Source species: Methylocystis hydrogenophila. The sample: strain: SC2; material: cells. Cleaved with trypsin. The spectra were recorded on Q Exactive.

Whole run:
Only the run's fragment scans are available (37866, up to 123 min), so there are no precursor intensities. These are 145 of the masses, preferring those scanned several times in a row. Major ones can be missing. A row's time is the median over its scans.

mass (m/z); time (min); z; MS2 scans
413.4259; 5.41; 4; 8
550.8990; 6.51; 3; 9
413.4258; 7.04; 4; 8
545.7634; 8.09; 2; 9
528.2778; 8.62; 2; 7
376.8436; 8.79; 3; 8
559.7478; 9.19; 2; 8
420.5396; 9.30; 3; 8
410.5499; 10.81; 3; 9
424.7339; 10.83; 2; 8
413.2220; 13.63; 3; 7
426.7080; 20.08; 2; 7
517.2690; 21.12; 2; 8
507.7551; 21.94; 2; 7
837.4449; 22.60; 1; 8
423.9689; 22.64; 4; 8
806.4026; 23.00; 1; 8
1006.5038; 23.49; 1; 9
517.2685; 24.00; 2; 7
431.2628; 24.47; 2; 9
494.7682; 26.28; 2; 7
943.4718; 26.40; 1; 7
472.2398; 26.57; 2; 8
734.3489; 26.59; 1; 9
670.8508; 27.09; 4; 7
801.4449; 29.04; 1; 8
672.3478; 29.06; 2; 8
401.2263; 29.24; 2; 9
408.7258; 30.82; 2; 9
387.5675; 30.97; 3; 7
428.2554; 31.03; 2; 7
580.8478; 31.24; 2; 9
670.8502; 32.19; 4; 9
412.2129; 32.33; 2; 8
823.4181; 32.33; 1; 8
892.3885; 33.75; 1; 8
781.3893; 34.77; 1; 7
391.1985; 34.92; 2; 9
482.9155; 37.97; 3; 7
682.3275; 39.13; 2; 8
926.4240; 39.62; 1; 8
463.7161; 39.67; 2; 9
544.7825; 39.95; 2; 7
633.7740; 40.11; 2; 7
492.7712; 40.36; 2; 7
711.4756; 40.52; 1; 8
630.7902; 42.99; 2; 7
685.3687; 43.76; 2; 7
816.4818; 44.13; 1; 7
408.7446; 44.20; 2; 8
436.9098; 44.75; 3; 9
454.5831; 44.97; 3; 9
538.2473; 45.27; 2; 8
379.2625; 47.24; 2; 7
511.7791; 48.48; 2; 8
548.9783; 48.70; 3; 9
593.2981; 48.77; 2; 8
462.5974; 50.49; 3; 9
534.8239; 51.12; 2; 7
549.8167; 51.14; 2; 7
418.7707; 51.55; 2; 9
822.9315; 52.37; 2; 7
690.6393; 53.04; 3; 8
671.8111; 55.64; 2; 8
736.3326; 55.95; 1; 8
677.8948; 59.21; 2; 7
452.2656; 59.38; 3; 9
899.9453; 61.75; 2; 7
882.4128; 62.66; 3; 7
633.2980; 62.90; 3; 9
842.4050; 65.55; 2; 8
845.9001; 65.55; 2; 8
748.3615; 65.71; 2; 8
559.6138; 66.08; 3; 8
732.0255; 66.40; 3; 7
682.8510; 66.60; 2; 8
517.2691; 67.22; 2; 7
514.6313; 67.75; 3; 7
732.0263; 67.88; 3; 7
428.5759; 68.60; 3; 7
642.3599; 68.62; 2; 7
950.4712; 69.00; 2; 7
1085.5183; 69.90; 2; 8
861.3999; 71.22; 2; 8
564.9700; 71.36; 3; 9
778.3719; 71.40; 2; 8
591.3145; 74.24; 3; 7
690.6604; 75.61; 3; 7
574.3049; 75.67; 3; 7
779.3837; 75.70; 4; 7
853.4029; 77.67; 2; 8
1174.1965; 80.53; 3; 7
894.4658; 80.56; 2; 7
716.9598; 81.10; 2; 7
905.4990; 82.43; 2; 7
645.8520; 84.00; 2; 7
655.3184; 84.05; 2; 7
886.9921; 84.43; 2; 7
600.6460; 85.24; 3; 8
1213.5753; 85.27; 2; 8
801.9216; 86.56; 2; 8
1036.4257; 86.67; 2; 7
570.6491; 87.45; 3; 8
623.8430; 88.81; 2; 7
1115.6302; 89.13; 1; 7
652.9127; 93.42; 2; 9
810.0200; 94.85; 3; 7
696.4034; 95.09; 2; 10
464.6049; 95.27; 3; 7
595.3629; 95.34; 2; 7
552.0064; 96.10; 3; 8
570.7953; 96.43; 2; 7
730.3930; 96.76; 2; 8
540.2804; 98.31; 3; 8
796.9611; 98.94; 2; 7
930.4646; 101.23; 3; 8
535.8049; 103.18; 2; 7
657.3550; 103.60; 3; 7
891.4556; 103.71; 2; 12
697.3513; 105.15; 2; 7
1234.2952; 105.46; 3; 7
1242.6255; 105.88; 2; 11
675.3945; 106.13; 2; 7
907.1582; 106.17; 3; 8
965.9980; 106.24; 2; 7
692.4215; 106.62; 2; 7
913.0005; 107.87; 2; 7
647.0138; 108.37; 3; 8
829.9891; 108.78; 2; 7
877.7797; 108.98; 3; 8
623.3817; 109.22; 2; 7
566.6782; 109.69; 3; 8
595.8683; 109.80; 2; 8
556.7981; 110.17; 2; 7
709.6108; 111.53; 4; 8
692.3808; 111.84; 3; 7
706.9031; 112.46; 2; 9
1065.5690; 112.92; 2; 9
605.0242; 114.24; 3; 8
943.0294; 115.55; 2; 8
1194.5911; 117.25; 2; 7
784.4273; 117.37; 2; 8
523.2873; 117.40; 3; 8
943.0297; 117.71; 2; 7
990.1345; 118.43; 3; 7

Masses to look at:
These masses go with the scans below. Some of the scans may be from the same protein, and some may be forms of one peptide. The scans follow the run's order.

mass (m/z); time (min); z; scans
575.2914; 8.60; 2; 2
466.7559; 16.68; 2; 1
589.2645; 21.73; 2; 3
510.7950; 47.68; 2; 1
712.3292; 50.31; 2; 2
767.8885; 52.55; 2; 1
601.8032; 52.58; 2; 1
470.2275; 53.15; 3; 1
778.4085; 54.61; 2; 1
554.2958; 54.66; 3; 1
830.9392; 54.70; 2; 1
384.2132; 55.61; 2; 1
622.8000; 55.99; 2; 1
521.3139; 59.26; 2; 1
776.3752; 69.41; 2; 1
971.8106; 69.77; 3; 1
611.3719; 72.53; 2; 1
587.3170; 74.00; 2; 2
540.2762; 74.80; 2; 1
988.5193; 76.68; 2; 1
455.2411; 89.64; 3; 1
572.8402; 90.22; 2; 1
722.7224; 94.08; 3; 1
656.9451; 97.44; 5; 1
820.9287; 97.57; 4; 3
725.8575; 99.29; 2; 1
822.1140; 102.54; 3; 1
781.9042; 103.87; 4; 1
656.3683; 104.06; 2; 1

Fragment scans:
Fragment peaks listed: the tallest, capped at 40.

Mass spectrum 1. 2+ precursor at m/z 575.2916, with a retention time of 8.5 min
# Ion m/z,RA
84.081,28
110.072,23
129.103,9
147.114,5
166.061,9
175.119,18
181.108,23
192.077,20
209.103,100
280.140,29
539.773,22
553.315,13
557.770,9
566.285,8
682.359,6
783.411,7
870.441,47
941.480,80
Explained peaks:
175.12 y(1)
553.32 y(5)
682.36 y(6)
783.41 y(7)
870.44 y(8)
941.48 y(9)
539.77 y(10)(2+)
209.10 b(2)
280.14 b(3)
181.11 a(2)
566.29 precursor-18(2+)
110.07 H immonium
Potential peptides:
#1 AHASTEGIAHR | 99%
From: Phosphoglycerate kinase (pgk, A0A3G8M6X9, Methylocystis rosea)

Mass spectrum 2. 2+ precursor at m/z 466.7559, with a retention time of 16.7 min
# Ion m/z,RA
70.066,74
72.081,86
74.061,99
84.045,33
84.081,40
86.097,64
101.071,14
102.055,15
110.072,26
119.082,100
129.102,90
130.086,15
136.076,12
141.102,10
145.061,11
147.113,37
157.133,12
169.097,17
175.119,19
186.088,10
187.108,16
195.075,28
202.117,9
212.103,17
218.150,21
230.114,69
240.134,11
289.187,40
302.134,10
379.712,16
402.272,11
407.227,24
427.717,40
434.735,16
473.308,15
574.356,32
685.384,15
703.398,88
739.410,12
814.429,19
Explained peaks:
147.11 y(1)
218.15 y(2)
289.19 y(3)
402.27 y(4)
473.31 y(5)
574.36 y(6)
703.40 y(7)
230.11 b(2)
129.10 y(1)-18
130.09 y(1)-17
685.38 y(7)-18
814.43 y(8)-17
407.23 y(8)-18(2+)
212.10 b(2)-18
74.06 a(1)
202.12 a(2)
302.13 ETA internal
84.05 E-18 immonium
84.08 K-17 immonium
86.10 L/I immonium
101.07 Q immonium
102.06 E immonium
Potential peptides:
#1 TQETAIAAK | 99%
From: Inner membrane-spanning protein YciB (yciB, A0ABX6EH70, Methylocystis rosea)

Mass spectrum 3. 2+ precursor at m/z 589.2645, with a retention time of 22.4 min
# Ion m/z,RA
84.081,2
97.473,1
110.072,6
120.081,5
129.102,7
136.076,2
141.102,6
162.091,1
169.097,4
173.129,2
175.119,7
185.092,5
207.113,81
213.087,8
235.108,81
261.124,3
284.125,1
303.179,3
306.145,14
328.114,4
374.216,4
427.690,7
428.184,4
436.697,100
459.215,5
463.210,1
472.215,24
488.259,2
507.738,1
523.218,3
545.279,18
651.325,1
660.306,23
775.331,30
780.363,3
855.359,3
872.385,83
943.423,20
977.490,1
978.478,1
Explained peaks: none made
Potential peptides: unidentified

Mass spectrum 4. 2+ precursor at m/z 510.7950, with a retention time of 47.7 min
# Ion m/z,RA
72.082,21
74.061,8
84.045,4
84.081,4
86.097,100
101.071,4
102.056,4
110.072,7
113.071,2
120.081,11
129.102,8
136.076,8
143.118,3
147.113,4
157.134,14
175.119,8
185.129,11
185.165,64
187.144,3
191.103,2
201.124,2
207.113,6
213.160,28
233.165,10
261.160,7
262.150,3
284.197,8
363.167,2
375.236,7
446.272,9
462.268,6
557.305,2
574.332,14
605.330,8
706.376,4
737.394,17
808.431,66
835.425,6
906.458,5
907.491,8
Explained peaks:
175.12 y(1)
375.24 y(3)
737.39 y(7)
808.43 y(8)
213.16 b(2)
284.20 b(3)
185.17 a(2)
201.12 VT internal
363.17 AYAG internal
72.08 V immonium
74.06 T immonium
86.10 L/I immonium
136.08 Y immonium
Potential peptides:
#1 IVAAYAGVTR | 40%
#2 IVAYAAGVTR | 25%
From: BioF2-like acetyltransferase domain-containing protein (LMG27198_26890, A0A9W6LSN8, Methylocystis echinoides), if the peptide is right

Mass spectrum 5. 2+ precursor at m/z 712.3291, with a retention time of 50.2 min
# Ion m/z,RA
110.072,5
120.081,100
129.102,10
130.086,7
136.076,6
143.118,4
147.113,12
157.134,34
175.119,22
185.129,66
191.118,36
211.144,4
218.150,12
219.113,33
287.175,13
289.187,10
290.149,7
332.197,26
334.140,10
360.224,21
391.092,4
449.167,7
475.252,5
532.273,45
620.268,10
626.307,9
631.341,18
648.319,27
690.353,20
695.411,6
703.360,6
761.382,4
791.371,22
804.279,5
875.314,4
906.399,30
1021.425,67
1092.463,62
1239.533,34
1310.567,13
Explained peaks:
147.11 y(1)
218.15 y(2)
289.19 y(3)
360.22 y(4)
475.25 y(5)
532.27 y(6)
631.34 y(7)
791.37 y(8)
906.40 y(9)
1021.43 y(10)
1092.46 y(11)
1239.53 y(12)
620.27 y(12)(2+)
1310.57 y(13)
185.13 b(2)
332.20 b(3)
129.10 y(1)-18
130.09 y(1)-17
157.13 a(2)
191.12 AF-28 internal
219.11 AF internal
290.15 AFA internal
334.14 FAD internal
391.09 DDC[Carbamidomethyl] internal
449.17 FADD internal
120.08 F immonium
Potential peptides:
#1 IAFADDC[Carbamidomethyl]VGDAAAK | 99%
From: Phosphoglycerate kinase (pgk, A0A3G8M6X9, Methylocystis rosea)

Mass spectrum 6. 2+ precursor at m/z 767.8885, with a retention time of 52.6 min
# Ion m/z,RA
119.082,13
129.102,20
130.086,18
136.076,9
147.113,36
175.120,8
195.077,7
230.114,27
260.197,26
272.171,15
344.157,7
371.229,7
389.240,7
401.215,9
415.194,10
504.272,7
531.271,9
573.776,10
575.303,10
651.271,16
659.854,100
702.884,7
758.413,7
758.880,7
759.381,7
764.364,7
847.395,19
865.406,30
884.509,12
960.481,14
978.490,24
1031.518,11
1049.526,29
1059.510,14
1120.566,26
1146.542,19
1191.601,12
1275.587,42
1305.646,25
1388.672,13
Explained peaks:
147.11 y(1)
260.20 y(2)
389.24 y(3)
575.30 y(5)
884.51 y(8)
659.85 y(11)(2+)
651.27 b(5)
847.40 b(7)
960.48 b(8)
1031.52 b(9)
1146.54 b(10)
573.78 b(10)(2+)
1275.59 b(11)
1388.67 b(12)
129.10 y(1)-18
130.09 y(1)-17
371.23 y(3)-18
415.19 b(7)-18(2+)
758.88 precursor-18(2+)
759.38 precursor-17(2+)
136.08 Y immonium
Potential peptides:
#1 TDYRDPVIADEIK | 99%
From: ABC transporter permease (F7D13_02655, A0ABX6EEE7, Methylocystis rosea)

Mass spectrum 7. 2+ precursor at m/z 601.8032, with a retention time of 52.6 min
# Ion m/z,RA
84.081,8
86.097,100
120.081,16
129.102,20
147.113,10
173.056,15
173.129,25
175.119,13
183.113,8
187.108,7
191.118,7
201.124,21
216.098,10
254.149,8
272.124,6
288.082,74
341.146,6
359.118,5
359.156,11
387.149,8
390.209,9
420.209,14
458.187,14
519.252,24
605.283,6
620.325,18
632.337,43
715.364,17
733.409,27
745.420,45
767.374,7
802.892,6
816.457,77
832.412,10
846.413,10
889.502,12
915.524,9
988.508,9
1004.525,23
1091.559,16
Explained peaks:
175.12 y(1)
390.21 y(3)
519.25 y(4)
632.34 y(5)
745.42 y(6)
816.46 y(7)
915.52 y(8)
173.06 b(2)
288.08 b(3)
387.15 b(4)
458.19 b(5)
359.16 a(4)
216.10 NT internal
272.12 GDV internal
86.10 L/I immonium
Potential peptides:
#1 DGDVALLENTR | 99%
From: Phosphoglycerate kinase (pgk, A0A3G8M6X9, Methylocystis rosea)

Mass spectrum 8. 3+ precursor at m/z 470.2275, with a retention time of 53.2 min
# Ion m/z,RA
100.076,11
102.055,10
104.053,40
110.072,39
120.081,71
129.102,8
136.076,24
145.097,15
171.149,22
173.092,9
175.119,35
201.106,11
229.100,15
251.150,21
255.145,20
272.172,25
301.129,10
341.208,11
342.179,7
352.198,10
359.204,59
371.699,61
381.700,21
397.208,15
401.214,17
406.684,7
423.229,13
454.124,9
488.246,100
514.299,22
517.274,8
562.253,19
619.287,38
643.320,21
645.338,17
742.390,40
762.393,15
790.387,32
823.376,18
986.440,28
Explained peaks:
175.12 y(1)
272.17 y(2)
359.20 y(3)
488.25 y(4)
619.29 y(5)
823.38 y(7)
986.44 y(8)
562.25 y(9)(2+)
173.09 b(2)
643.32 b(6)
790.39 b(7)
255.15 y(2)-17
342.18 y(3)-17
145.10 a(2)
762.39 a(7)
251.15 LH internal
301.13 HY internal
352.20 TLH internal
102.06 E immonium
104.05 M immonium
110.07 H immonium
120.08 F immonium
136.08 Y immonium
Potential peptides:
#1 ATLHYGFMESPR | 99%
From: Probable potassium transport system protein Kup (kup, A0ABX6EJC7, Methylocystis rosea)

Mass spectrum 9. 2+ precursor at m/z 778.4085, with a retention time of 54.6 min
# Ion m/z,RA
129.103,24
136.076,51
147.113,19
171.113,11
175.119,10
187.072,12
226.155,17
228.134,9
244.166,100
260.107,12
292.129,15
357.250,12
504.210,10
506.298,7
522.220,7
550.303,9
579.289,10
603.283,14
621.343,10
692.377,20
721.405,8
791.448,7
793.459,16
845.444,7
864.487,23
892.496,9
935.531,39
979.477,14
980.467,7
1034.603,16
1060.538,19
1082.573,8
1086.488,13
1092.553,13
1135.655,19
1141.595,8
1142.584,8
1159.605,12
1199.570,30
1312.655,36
Explained peaks: none made
Potential peptides: unidentified

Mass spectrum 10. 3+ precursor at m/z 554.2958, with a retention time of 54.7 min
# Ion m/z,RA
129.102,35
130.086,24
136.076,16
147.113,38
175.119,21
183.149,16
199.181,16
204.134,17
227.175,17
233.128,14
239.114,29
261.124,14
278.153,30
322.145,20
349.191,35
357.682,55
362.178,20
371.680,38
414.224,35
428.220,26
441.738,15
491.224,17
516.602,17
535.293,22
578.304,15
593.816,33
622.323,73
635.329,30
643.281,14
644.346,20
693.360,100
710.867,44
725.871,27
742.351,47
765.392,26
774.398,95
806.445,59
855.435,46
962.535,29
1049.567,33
Explained peaks:
147.11 y(1)
278.15 y(2)
349.19 y(3)
535.29 y(5)
622.32 y(6)
693.36 y(7)
806.45 y(8)
962.54 y(10)
1049.57 y(11)
593.82 y(12)(2+)
644.35 y(13)(2+)
725.87 y(14)(2+)
774.40 y(15)(2+)
516.60 y(15)(3+)
855.44 b(8)
428.22 b(8)(2+)
129.10 y(1)-18
130.09 y(1)-17
261.12 y(2)-17
635.33 y(13)-18(2+)
765.39 y(15)-18(2+)
183.15 a(2)
239.11 TH internal
643.28 PYTHSG internal
136.08 Y immonium
Potential peptides:
#1 IPYTHSGVLASSVAMK | 99%
From: D-alanine--D-alanine ligase (ddl, A0A3G8M4P1, Methylocystis rosea)

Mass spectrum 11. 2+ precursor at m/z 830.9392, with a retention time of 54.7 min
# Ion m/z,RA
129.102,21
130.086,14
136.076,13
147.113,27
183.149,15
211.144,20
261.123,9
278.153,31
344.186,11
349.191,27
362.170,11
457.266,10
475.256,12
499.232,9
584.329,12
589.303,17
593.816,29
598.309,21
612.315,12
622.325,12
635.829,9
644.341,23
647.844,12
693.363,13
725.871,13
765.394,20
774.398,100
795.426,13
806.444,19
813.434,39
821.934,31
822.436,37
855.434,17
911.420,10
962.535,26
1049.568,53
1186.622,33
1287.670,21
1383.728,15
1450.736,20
The same neutral mass as scan 10, at another charge and at about the same time. The peaks in common include scan 10's y(7), y(8), y(10), y(11), y(12)(2+), y(13)(2+), y(14)(2+) and y(15)(2+).
Explained peaks:
147.11 y(1)
278.15 y(2)
349.19 y(3)
622.33 y(6)
693.36 y(7)
806.44 y(8)
962.54 y(10)
1049.57 y(11)
1186.62 y(12)
593.82 y(12)(2+)
1287.67 y(13)
644.34 y(13)(2+)
1450.74 y(14)
725.87 y(14)(2+)
774.40 y(15)(2+)
211.14 b(2)
475.26 b(4)
612.32 b(5)
855.43 b(8)
1383.73 b(14)
129.10 y(1)-18
130.09 y(1)-17
635.83 y(13)-17(2+)
765.39 y(15)-18(2+)
598.31 b(12)-18(2+)
647.84 b(13)-18(2+)
183.15 a(2)
821.93 precursor-18(2+)
261.12 PY internal
362.17 PYT internal
499.23 PYTH internal
136.08 Y immonium
822.44 precursor-18(2+) iso1
Potential peptides:
#1 IPYTHSGVLASSVAMK | 99%
From: D-alanine--D-alanine ligase (ddl, A0A3G8M4P1, Methylocystis rosea)

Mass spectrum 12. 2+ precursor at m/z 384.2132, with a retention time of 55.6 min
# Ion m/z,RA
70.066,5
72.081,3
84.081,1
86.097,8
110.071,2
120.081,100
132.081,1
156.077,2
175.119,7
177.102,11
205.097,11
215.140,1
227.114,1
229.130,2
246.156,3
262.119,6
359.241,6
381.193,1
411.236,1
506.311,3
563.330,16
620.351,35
Explained peaks:
175.12 y(1)
246.16 y(2)
359.24 y(3)
506.31 y(4)
563.33 y(5)
620.35 y(6)
205.10 b(2)
262.12 b(3)
229.13 y(2)-17
177.10 a(2)
86.10 L/I immonium
120.08 F immonium
Potential peptides:
#1 FGGFLAR | 99%
From: ABC transporter permease (F7D13_02655, A0ABX6EEE7, Methylocystis rosea)

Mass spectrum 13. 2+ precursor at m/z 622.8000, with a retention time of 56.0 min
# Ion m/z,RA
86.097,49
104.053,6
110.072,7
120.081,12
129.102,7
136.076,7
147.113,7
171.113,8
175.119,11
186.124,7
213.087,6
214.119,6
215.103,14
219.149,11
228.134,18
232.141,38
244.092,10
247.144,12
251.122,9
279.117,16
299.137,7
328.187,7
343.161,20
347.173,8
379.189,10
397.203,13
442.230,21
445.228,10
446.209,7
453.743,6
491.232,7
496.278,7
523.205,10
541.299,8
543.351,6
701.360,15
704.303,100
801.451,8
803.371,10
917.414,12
Explained peaks:
175.12 y(1)
232.14 y(2)
704.30 y(6)
803.37 y(7)
917.41 y(8)
215.10 b(2)
328.19 b(3)
442.23 b(4)
541.30 b(5)
186.12 NV-28 internal
214.12 NV internal
228.13 LN internal
343.16 DLN internal
86.10 L/I immonium
104.05 M immonium
Potential peptides:
#1 VDLNVPMEDGR | 99%
From: Phosphoglycerate kinase (pgk, A0A3G8M6X9, Methylocystis rosea)

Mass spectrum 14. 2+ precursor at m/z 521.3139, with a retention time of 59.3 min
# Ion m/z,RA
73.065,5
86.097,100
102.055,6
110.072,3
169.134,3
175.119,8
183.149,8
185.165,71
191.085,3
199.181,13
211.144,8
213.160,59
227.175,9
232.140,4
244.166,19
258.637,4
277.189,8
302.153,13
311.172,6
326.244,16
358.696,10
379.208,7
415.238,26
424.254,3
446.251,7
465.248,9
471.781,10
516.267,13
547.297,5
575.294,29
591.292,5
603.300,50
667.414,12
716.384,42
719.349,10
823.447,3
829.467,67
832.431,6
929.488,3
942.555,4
Explained peaks:
175.12 y(1)
232.14 y(2)
379.21 y(3)
516.27 y(4)
258.64 y(4)(2+)
603.30 y(5)
302.15 y(5)(2+)
716.38 y(6)
358.70 y(6)(2+)
829.47 y(7)
415.24 y(7)(2+)
942.56 y(8)
471.78 y(8)(2+)
213.16 b(2)
326.24 b(3)
185.17 a(2)
199.18 IL-28 internal
227.18 IL internal
86.10 L/I immonium
110.07 H immonium
Potential peptides:
#1 VILLSHFGR | 99%
From: Phosphoglycerate kinase (pgk, A0A3G8M6X9, Methylocystis rosea)

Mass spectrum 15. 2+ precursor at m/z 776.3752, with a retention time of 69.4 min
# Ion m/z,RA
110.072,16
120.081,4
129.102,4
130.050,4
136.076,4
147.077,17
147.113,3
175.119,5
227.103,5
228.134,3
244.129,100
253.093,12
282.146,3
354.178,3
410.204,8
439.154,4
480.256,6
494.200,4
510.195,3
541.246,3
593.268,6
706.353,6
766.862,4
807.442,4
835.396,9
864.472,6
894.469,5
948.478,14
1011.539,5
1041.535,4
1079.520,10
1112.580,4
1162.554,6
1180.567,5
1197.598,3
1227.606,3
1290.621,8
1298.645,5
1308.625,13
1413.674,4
Explained peaks:
147.08 y(1)
244.13 y(2)
494.20 b(5)
593.27 b(6)
706.35 b(7)
835.40 b(8)
948.48 b(9)
1079.52 b(10)
1180.57 b(11)
1308.63 b(12)
130.05 y(1)-17
227.10 y(2)-17
354.18 y(3)-18
1041.54 y(9)-17
1162.55 b(11)-18
1290.62 b(12)-18
110.07 H immonium
Potential peptides:
#1 SPDGHVLELMTQPQ | 99%
From: VOC family protein (EHO51_06850, A0A3G8M5N0, Methylocystis rosea)

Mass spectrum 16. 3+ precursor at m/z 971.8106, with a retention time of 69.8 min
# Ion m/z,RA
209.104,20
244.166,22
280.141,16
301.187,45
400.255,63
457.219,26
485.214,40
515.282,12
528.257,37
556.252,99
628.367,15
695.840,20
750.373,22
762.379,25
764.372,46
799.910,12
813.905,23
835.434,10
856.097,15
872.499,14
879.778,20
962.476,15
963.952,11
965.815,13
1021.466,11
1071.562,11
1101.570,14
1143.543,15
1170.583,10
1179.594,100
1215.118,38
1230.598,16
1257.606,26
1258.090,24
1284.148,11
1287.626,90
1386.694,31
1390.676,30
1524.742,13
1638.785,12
Explained peaks:
244.17 y(2)
301.19 y(3)
400.26 y(4)
515.28 y(5)
628.37 y(6)
872.50 y(8)
1101.57 y(10)
1230.60 y(11)
1287.63 y(12)
1386.69 y(13)
762.38 y(14)(2+)
1638.79 y(15)
962.48 y(18)(2+)
1179.59 y(22)(2+)
1215.12 y(23)(2+)
856.10 y(24)(3+)
879.78 y(25)(3+)
485.21 b(4)
556.25 b(5)
1390.68 b(13)
695.84 b(13)(2+)
764.37 b(14)(2+)
813.91 b(15)(2+)
963.95 b(18)(2+)
1021.47 b(19)(2+)
1143.54 b(21)(2+)
1170.58 y(22)-18(2+)
457.22 a(4)
528.26 a(5)
965.82 precursor-18(3+)
209.10 AH internal
280.14 AHA internal
Potential peptides:
#1 FEAHAPSHIVSVDHVGENDMILDVGPK | 99%
From: Phosphoglycerate kinase (pgk, A0A3G8M6X9, Methylocystis rosea)

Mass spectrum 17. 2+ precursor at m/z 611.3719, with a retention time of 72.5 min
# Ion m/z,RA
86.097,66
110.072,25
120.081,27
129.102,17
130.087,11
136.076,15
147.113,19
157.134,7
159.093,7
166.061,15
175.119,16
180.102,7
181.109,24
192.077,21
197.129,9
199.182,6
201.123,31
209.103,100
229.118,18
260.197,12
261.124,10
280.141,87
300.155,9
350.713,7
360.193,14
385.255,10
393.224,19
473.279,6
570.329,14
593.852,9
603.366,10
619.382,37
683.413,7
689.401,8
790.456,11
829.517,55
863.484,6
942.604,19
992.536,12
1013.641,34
Explained peaks:
147.11 y(1)
260.20 y(2)
619.38 y(5)
829.52 y(7)
942.60 y(8)
1013.64 y(9)
209.10 b(2)
280.14 b(3)
393.22 b(4)
603.37 b(6)
350.71 b(7)(2+)
863.48 b(8)
129.10 y(1)-18
130.09 y(1)-17
181.11 a(2)
261.12 PY internal
360.19 PYV internal
473.28 LPYV internal
570.33 PLPYV internal
683.41 PLPYVL internal
86.10 L/I immonium
110.07 H immonium
136.08 Y immonium
Potential peptides:
#1 AHALPLPYVLK | 99%
From: D-alanine--D-alanine ligase (ddl, A0A3G8M4P1, Methylocystis rosea)

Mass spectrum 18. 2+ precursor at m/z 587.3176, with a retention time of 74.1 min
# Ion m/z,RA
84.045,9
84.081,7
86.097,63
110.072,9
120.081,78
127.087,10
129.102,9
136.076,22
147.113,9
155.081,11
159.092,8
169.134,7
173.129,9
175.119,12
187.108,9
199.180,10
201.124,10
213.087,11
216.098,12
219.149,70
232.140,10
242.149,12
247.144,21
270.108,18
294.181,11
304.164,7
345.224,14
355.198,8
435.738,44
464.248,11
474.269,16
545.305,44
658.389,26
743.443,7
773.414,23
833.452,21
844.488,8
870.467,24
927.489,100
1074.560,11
Explained peaks:
175.12 y(1)
232.14 y(2)
345.22 y(3)
474.27 y(4)
545.31 y(5)
658.39 y(6)
773.41 y(7)
870.47 y(8)
435.74 y(8)(2+)
927.49 y(9)
464.25 y(9)(2+)
1074.56 y(10)
247.14 b(2)
304.16 b(3)
219.15 a(2)
127.09 GP-28 internal
155.08 GP internal
213.09 PD internal
270.11 GPD internal
84.05 E-18 immonium
86.10 L/I immonium
120.08 F immonium
Potential peptides:
#1 VFGPDLAEIGR | 99%
From: Efflux RND transporter permease subunit (EHO51_18580, A0A3G8MCB0, Methylocystis rosea)

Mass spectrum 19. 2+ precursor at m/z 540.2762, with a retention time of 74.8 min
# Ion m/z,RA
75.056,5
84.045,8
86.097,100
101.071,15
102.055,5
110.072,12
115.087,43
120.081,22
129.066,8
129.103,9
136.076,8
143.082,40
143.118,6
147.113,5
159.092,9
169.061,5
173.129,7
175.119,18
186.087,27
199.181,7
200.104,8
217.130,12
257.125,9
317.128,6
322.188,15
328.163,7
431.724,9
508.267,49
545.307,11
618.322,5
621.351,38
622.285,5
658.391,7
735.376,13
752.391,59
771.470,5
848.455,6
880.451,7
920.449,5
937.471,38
Explained peaks:
175.12 y(1)
322.19 y(2)
508.27 y(3)
621.35 y(4)
752.39 y(5)
880.45 y(6)
937.47 y(7)
143.08 b(2)
200.10 b(3)
328.16 b(4)
920.45 y(7)-17
115.09 a(2)
129.07 AG internal
186.09 GQ internal
257.13 AGQ internal
317.13 GQM internal
84.05 Q-17 immonium
86.10 L/I immonium
101.07 Q immonium
120.08 F immonium
159.09 W immonium
Potential peptides:
#1 AAGQMIWFR | 99%
From: Acyl-CoA thioesterase 2 (EHO51_04635, A0A3G8M444, Methylocystis rosea)

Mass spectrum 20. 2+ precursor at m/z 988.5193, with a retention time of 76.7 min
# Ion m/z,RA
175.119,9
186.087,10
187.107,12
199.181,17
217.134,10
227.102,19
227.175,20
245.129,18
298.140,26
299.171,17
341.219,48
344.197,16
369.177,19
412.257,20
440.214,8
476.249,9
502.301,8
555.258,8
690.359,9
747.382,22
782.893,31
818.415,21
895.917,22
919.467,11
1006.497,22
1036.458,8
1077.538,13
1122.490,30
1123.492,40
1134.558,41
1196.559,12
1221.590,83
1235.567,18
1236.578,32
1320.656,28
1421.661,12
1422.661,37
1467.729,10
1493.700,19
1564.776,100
Explained peaks: none made
Potential peptides: not identified

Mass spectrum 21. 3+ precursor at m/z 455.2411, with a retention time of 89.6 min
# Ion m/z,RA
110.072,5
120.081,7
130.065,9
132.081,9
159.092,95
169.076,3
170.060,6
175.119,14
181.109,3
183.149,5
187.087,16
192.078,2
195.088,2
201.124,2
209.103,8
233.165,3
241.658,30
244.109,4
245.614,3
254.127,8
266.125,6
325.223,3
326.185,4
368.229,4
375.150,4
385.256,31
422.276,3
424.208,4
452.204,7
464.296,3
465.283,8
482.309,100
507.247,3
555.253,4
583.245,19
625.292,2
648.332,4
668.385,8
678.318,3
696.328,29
Explained peaks:
175.12 y(1)
385.26 y(3)
482.31 y(4)
241.66 y(4)(2+)
668.39 y(5)
209.10 b(2)
266.13 b(3)
452.20 b(4)
583.25 b(5)
696.33 b(6)
368.23 y(3)-17
464.30 y(4)-18
465.28 y(4)-17
326.19 y(5)-17(2+)
678.32 b(6)-18
181.11 a(2)
424.21 a(4)
555.25 a(5)
195.09 HG internal
244.11 GW internal
375.15 GWM internal
110.07 H immonium
159.09 W immonium
Potential peptides:
#1 AHGWMLWPPIR | 65%
#2 AHGWMIWPPIR | 35%
From: ABC transporter permease (F7D13_02655, A0ABX6EEE7, Methylocystis rosea)

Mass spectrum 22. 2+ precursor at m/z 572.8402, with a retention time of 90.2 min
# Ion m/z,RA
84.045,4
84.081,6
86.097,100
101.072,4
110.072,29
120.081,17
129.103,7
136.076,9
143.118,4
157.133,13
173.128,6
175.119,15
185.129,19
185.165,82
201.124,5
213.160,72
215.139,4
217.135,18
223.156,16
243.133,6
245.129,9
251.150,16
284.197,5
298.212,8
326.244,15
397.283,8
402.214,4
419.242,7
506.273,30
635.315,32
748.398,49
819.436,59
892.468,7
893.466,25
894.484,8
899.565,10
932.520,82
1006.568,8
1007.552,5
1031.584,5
Explained peaks:
175.12 y(1)
419.24 y(3)
506.27 y(4)
635.32 y(5)
748.40 y(6)
819.44 y(7)
932.52 y(8)
1031.58 y(9)
213.16 b(2)
326.24 b(3)
397.28 b(4)
402.21 y(3)-17
185.17 a(2)
157.13 LA-28 internal
185.13 LA internal
215.14 LE-28 internal
217.14 PF-28 internal
243.13 LE internal
245.13 PF internal
284.20 VLA internal
298.21 LAL internal
84.05 E-18 immonium
86.10 L/I immonium
120.08 F immonium
Potential peptides:
#1 LVLALESPFR | 99%
From: Helix-turn-helix transcriptional regulator (F7D13_15545, A0ABX6EMU9, Methylocystis rosea)

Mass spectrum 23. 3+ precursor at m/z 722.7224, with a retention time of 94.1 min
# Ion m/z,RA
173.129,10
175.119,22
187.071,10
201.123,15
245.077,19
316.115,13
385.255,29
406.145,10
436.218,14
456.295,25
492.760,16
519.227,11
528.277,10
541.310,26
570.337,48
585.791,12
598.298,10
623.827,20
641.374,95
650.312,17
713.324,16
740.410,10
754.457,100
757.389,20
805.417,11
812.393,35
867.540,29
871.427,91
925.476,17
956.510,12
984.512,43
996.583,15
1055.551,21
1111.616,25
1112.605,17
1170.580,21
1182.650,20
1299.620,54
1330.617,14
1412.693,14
Explained peaks:
175.12 y(1)
385.26 y(3)
456.30 y(4)
570.34 y(5)
641.37 y(6)
754.46 y(7)
867.54 y(8)
996.58 y(9)
1111.62 y(10)
1182.65 y(11)
541.31 b(5)
757.39 b(7)
871.43 b(9)
436.22 b(9)(2+)
984.51 b(10)
492.76 b(10)(2+)
1055.55 b(11)
528.28 b(11)(2+)
1170.58 b(12)
585.79 b(12)(2+)
1299.62 b(13)
650.31 b(13)(2+)
1412.69 b(14)
173.13 VT-28 internal
187.07 AD internal
201.12 VT internal
245.08 DE internal
316.12 ADE internal
Potential peptides:
#1 RADVVTDGGIADEILANAPLR | 99%
From: Aspartyl/glutamyl-tRNA(Asn/Gln) amidotransferase subunit C (gatC, A0A3G8M5A7, Methylocystis rosea)

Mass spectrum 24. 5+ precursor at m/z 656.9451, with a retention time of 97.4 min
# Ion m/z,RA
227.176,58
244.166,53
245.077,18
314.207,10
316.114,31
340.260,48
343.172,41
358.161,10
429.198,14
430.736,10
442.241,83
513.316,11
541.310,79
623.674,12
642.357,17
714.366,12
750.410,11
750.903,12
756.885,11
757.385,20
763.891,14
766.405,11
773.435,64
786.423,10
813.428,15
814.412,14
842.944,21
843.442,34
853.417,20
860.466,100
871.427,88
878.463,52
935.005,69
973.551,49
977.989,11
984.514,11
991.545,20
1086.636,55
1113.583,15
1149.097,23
Compared with scan 23, the neutral mass is about 1114.54 Da heavier. Recurring here: that scan's b(5), b(7), b(9) and b(10).
Explained peaks:
244.17 y(2)
750.41 y(12)(2+)
842.94 y(14)(2+)
878.46 y(15)(2+)
935.01 y(16)(2+)
623.67 y(16)(3+)
991.55 y(17)(2+)
1113.58 y(19)(2+)
1149.10 y(20)(2+)
766.41 y(20)(3+)
343.17 b(3)
442.24 b(4)
541.31 b(5)
642.36 b(6)
757.39 b(7)
814.41 b(8)
871.43 b(9)
984.51 b(10)
853.42 b(9)-18
513.32 a(5)
227.18 IL internal
245.08 DE internal
316.11 ADE internal
358.16 DEI internal
429.20 IADE internal
843.44 y(14)(2+) iso1
Potential peptides:
#1 RADVVTDGGIADEILANAPLREDHYFVVPK | 99%
From: Aspartyl/glutamyl-tRNA(Asn/Gln) amidotransferase subunit C (gatC, A0A3G8M5A7, Methylocystis rosea)

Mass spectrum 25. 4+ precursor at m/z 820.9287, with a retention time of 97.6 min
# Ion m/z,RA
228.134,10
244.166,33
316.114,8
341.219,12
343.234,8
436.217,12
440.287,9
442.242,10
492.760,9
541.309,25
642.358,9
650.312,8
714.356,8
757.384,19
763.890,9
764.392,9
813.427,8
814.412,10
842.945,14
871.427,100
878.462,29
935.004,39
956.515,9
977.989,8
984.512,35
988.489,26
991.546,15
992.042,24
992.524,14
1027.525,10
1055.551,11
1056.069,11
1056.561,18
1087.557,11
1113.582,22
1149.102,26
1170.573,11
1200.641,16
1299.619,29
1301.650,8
Same neutral mass as scan 24, in a different charge state and at about the same time. Shared peaks include scan 24's b(10), y(2), y(14)(2+), y(15)(2+), y(16)(2+), y(17)(2+), y(19)(2+) and y(20)(2+).
Explained peaks:
244.17 y(2)
343.23 y(3)
842.95 y(14)(2+)
878.46 y(15)(2+)
935.00 y(16)(2+)
991.55 y(17)(2+)
1056.07 y(18)(2+)
1113.58 y(19)(2+)
1149.10 y(20)(2+)
442.24 b(4)
541.31 b(5)
642.36 b(6)
757.38 b(7)
814.41 b(8)
871.43 b(9)
436.22 b(9)(2+)
984.51 b(10)
492.76 b(10)(2+)
1055.55 b(11)
1170.57 b(12)
1299.62 b(13)
650.31 b(13)(2+)
956.52 a(10)
228.13 GGI internal
316.11 ADE internal
992.04 y(17)(2+) iso1
1056.56 y(18)(2+) iso1
Potential peptides:
#1 RADVVTDGGIADEILANAPLREDHYFVVPK | 99%
From: Aspartyl/glutamyl-tRNA(Asn/Gln) amidotransferase subunit C (gatC, A0A3G8M5A7, Methylocystis rosea)

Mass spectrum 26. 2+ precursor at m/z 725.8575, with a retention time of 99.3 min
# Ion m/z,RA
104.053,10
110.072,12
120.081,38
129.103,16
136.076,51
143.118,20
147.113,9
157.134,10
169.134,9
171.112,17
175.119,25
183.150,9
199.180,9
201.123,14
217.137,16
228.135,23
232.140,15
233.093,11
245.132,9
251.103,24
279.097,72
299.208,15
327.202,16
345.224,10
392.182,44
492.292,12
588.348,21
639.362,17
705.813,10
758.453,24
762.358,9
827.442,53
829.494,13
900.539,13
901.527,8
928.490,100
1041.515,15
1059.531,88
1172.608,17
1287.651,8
Explained peaks:
175.12 y(1)
232.14 y(2)
345.22 y(3)
492.29 y(4)
639.36 y(5)
827.44 y(7)
928.49 y(8)
1059.53 y(9)
1172.61 y(10)
1287.65 y(11)
279.10 b(2)
392.18 b(3)
1041.52 y(9)-18
251.10 a(2)
143.12 LG-28 internal
171.11 LG internal
217.14 IM-28 internal
233.09 MT internal
245.13 IM internal
104.05 M immonium
120.08 F immonium
136.08 Y immonium
Potential peptides:
#1 YDIMTTSFFLGR | 99%
From: Probable potassium transport system protein Kup (kup, A0ABX6EJC7, Methylocystis rosea)

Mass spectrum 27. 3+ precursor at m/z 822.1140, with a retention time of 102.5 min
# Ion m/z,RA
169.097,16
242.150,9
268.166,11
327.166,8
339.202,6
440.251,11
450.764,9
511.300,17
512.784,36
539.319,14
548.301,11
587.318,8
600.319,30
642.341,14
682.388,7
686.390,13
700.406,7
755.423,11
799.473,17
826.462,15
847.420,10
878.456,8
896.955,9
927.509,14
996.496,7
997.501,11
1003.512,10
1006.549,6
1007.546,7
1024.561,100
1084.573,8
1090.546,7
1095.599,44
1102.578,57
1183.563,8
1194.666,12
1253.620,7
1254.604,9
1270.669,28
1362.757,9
Explained peaks: none made
Potential peptides: no peptide assigned

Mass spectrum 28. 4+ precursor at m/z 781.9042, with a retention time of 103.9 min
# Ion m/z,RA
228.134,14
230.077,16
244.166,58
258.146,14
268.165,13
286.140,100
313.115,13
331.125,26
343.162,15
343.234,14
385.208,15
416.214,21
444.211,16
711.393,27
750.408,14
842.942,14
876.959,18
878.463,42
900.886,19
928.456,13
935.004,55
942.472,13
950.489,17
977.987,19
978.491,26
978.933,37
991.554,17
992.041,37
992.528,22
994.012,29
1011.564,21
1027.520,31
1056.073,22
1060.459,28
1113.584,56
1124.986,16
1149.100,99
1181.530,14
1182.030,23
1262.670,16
Against scan 25, the neutral mass is about 156.10 Da lighter. The peaks in common include that scan's y(3), y(14)(2+), y(15)(2+), y(16)(2+), y(17)(2+), y(18)(2+), y(19)(2+) and y(20)(2+). Shifted by that mass: scan 25's b(4) to 286.14 (b(3) here), b(5) to 385.21 (b(4) here).
Explained peaks:
244.17 y(2)
343.23 y(3)
750.41 y(12)(2+)
842.94 y(14)(2+)
878.46 y(15)(2+)
935.00 y(16)(2+)
991.55 y(17)(2+)
1056.07 y(18)(2+)
1113.58 y(19)(2+)
1149.10 y(20)(2+)
1262.67 y(23)(2+)
286.14 b(3)
385.21 b(4)
258.15 a(3)
228.13 GGI internal
230.08 DGG internal
331.13 TDGG internal
343.16 DGGI internal
Potential peptides:
#1 ADVVTDGGIADEILANAPLREDHYFVVPK | 90%
From: Aspartyl/glutamyl-tRNA(Asn/Gln) amidotransferase subunit C (gatC, A0A3G8M5A7, Methylocystis rosea)

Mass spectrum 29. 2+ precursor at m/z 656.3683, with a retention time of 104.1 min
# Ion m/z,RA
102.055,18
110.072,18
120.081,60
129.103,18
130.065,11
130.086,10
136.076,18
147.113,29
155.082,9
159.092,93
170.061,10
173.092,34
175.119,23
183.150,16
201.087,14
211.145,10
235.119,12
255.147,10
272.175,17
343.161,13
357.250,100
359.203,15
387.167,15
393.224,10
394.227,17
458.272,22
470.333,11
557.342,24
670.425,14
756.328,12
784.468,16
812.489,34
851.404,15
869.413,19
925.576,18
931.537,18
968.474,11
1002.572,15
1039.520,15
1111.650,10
Explained peaks:
147.11 y(1)
357.25 y(3)
470.33 y(4)
812.49 y(7)
925.58 y(8)
1111.65 y(9)
201.09 b(2)
387.17 b(3)
129.10 y(1)-18
130.09 y(1)-17
173.09 a(2)
183.15 IP-28 internal
211.15 IP internal
343.16 LDN internal
102.06 E immonium
159.09 W immonium
Potential peptides:
#1 AEWLDNLIPIK | 99%
From: CocE/NonD family hydrolase (F7D13_01400, A0ABX6EE70, Methylocystis rosea)

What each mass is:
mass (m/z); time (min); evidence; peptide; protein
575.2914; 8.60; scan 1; AHASTEGIAHR; pgk
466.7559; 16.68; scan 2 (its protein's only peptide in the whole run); TQETAIAAK; yciB (rests on one peptide)
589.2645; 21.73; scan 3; unlabelled; -
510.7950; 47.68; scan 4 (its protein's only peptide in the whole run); IVAAYAGVTR (only a guess); BioF2-like acetyltransferase domain-containing protein (A0A9W6LSN8), if the peptide is right (rests on one peptide)
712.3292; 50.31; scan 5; IAFADDC[Carbamidomethyl]VGDAAAK; pgk
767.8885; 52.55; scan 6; TDYRDPVIADEIK; ABC transporter permease (A0ABX6EEE7)
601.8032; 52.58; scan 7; DGDVALLENTR; pgk
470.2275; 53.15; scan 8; ATLHYGFMESPR; kup
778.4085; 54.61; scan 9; unlabelled; -
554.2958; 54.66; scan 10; IPYTHSGVLASSVAMK; ddl
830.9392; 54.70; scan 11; IPYTHSGVLASSVAMK; ddl
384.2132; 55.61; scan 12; FGGFLAR; ABC transporter permease (A0ABX6EEE7)
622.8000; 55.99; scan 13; VDLNVPMEDGR; pgk
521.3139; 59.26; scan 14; VILLSHFGR; pgk
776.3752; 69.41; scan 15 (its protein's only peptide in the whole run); SPDGHVLELMTQPQ; VOC family protein (A0A3G8M5N0) (rests on one peptide)
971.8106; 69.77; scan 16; FEAHAPSHIVSVDHVGENDMILDVGPK; pgk
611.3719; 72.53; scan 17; AHALPLPYVLK; ddl
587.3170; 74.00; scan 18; VFGPDLAEIGR; Efflux RND transporter permease subunit (A0A3G8MCB0)
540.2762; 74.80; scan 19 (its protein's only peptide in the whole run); AAGQMIWFR; Acyl-CoA thioesterase 2 (A0A3G8M444) (rests on one peptide)
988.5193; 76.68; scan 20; unlabelled; -
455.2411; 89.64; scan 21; AHGWMLWPPIR (I or L uncertain); ABC transporter permease (A0ABX6EEE7)
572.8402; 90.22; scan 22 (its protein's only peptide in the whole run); LVLALESPFR; Helix-turn-helix transcriptional regulator (A0ABX6EMU9) (rests on one peptide)
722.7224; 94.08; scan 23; RADVVTDGGIADEILANAPLR; gatC
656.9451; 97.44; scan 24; RADVVTDGGIADEILANAPLREDHYFVVPK; gatC
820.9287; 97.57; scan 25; RADVVTDGGIADEILANAPLREDHYFVVPK; gatC
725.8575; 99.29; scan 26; YDIMTTSFFLGR; kup
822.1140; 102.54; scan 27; unlabelled; -
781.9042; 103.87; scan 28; ADVVTDGGIADEILANAPLREDHYFVVPK; gatC
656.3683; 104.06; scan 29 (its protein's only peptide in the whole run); AEWLDNLIPIK; CocE/NonD family hydrolase (A0ABX6EE70) (rests on one peptide)

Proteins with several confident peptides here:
- Scans 1, 5, 7, 13, 14 and 16: 6 peptides of Phosphoglycerate kinase (pgk, A0A3G8M6X9, Methylocystis rosea). These scans cover residues 21-31, 55-63, 89-102, 109-119, 153-163 and 273-299 of its 401 residues.
- Scans 6, 12 and 21: 3 peptides of ABC transporter permease (F7D13_02655, A0ABX6EEE7, Methylocystis rosea). These scans cover residues 90-120 of its 391 residues.
- Scans 8 and 26: 2 peptides of Probable potassium transport system protein Kup (kup, A0ABX6EJC7, Methylocystis rosea). These scans cover residues 558-569 and 584-595 of its 644 residues.
- Scans 10, 11 and 17: 2 peptides of D-alanine--D-alanine ligase (ddl, A0A3G8M4P1, Methylocystis rosea). These scans cover residues 81-96 and 125-135 of its 307 residues.
- Scans 23, 24, 25 and 28: 3 peptides of Aspartyl/glutamyl-tRNA(Asn/Gln) amidotransferase subunit C (gatC, A0A3G8M5A7, Methylocystis rosea). These scans cover residues 63-92 of its 95 residues.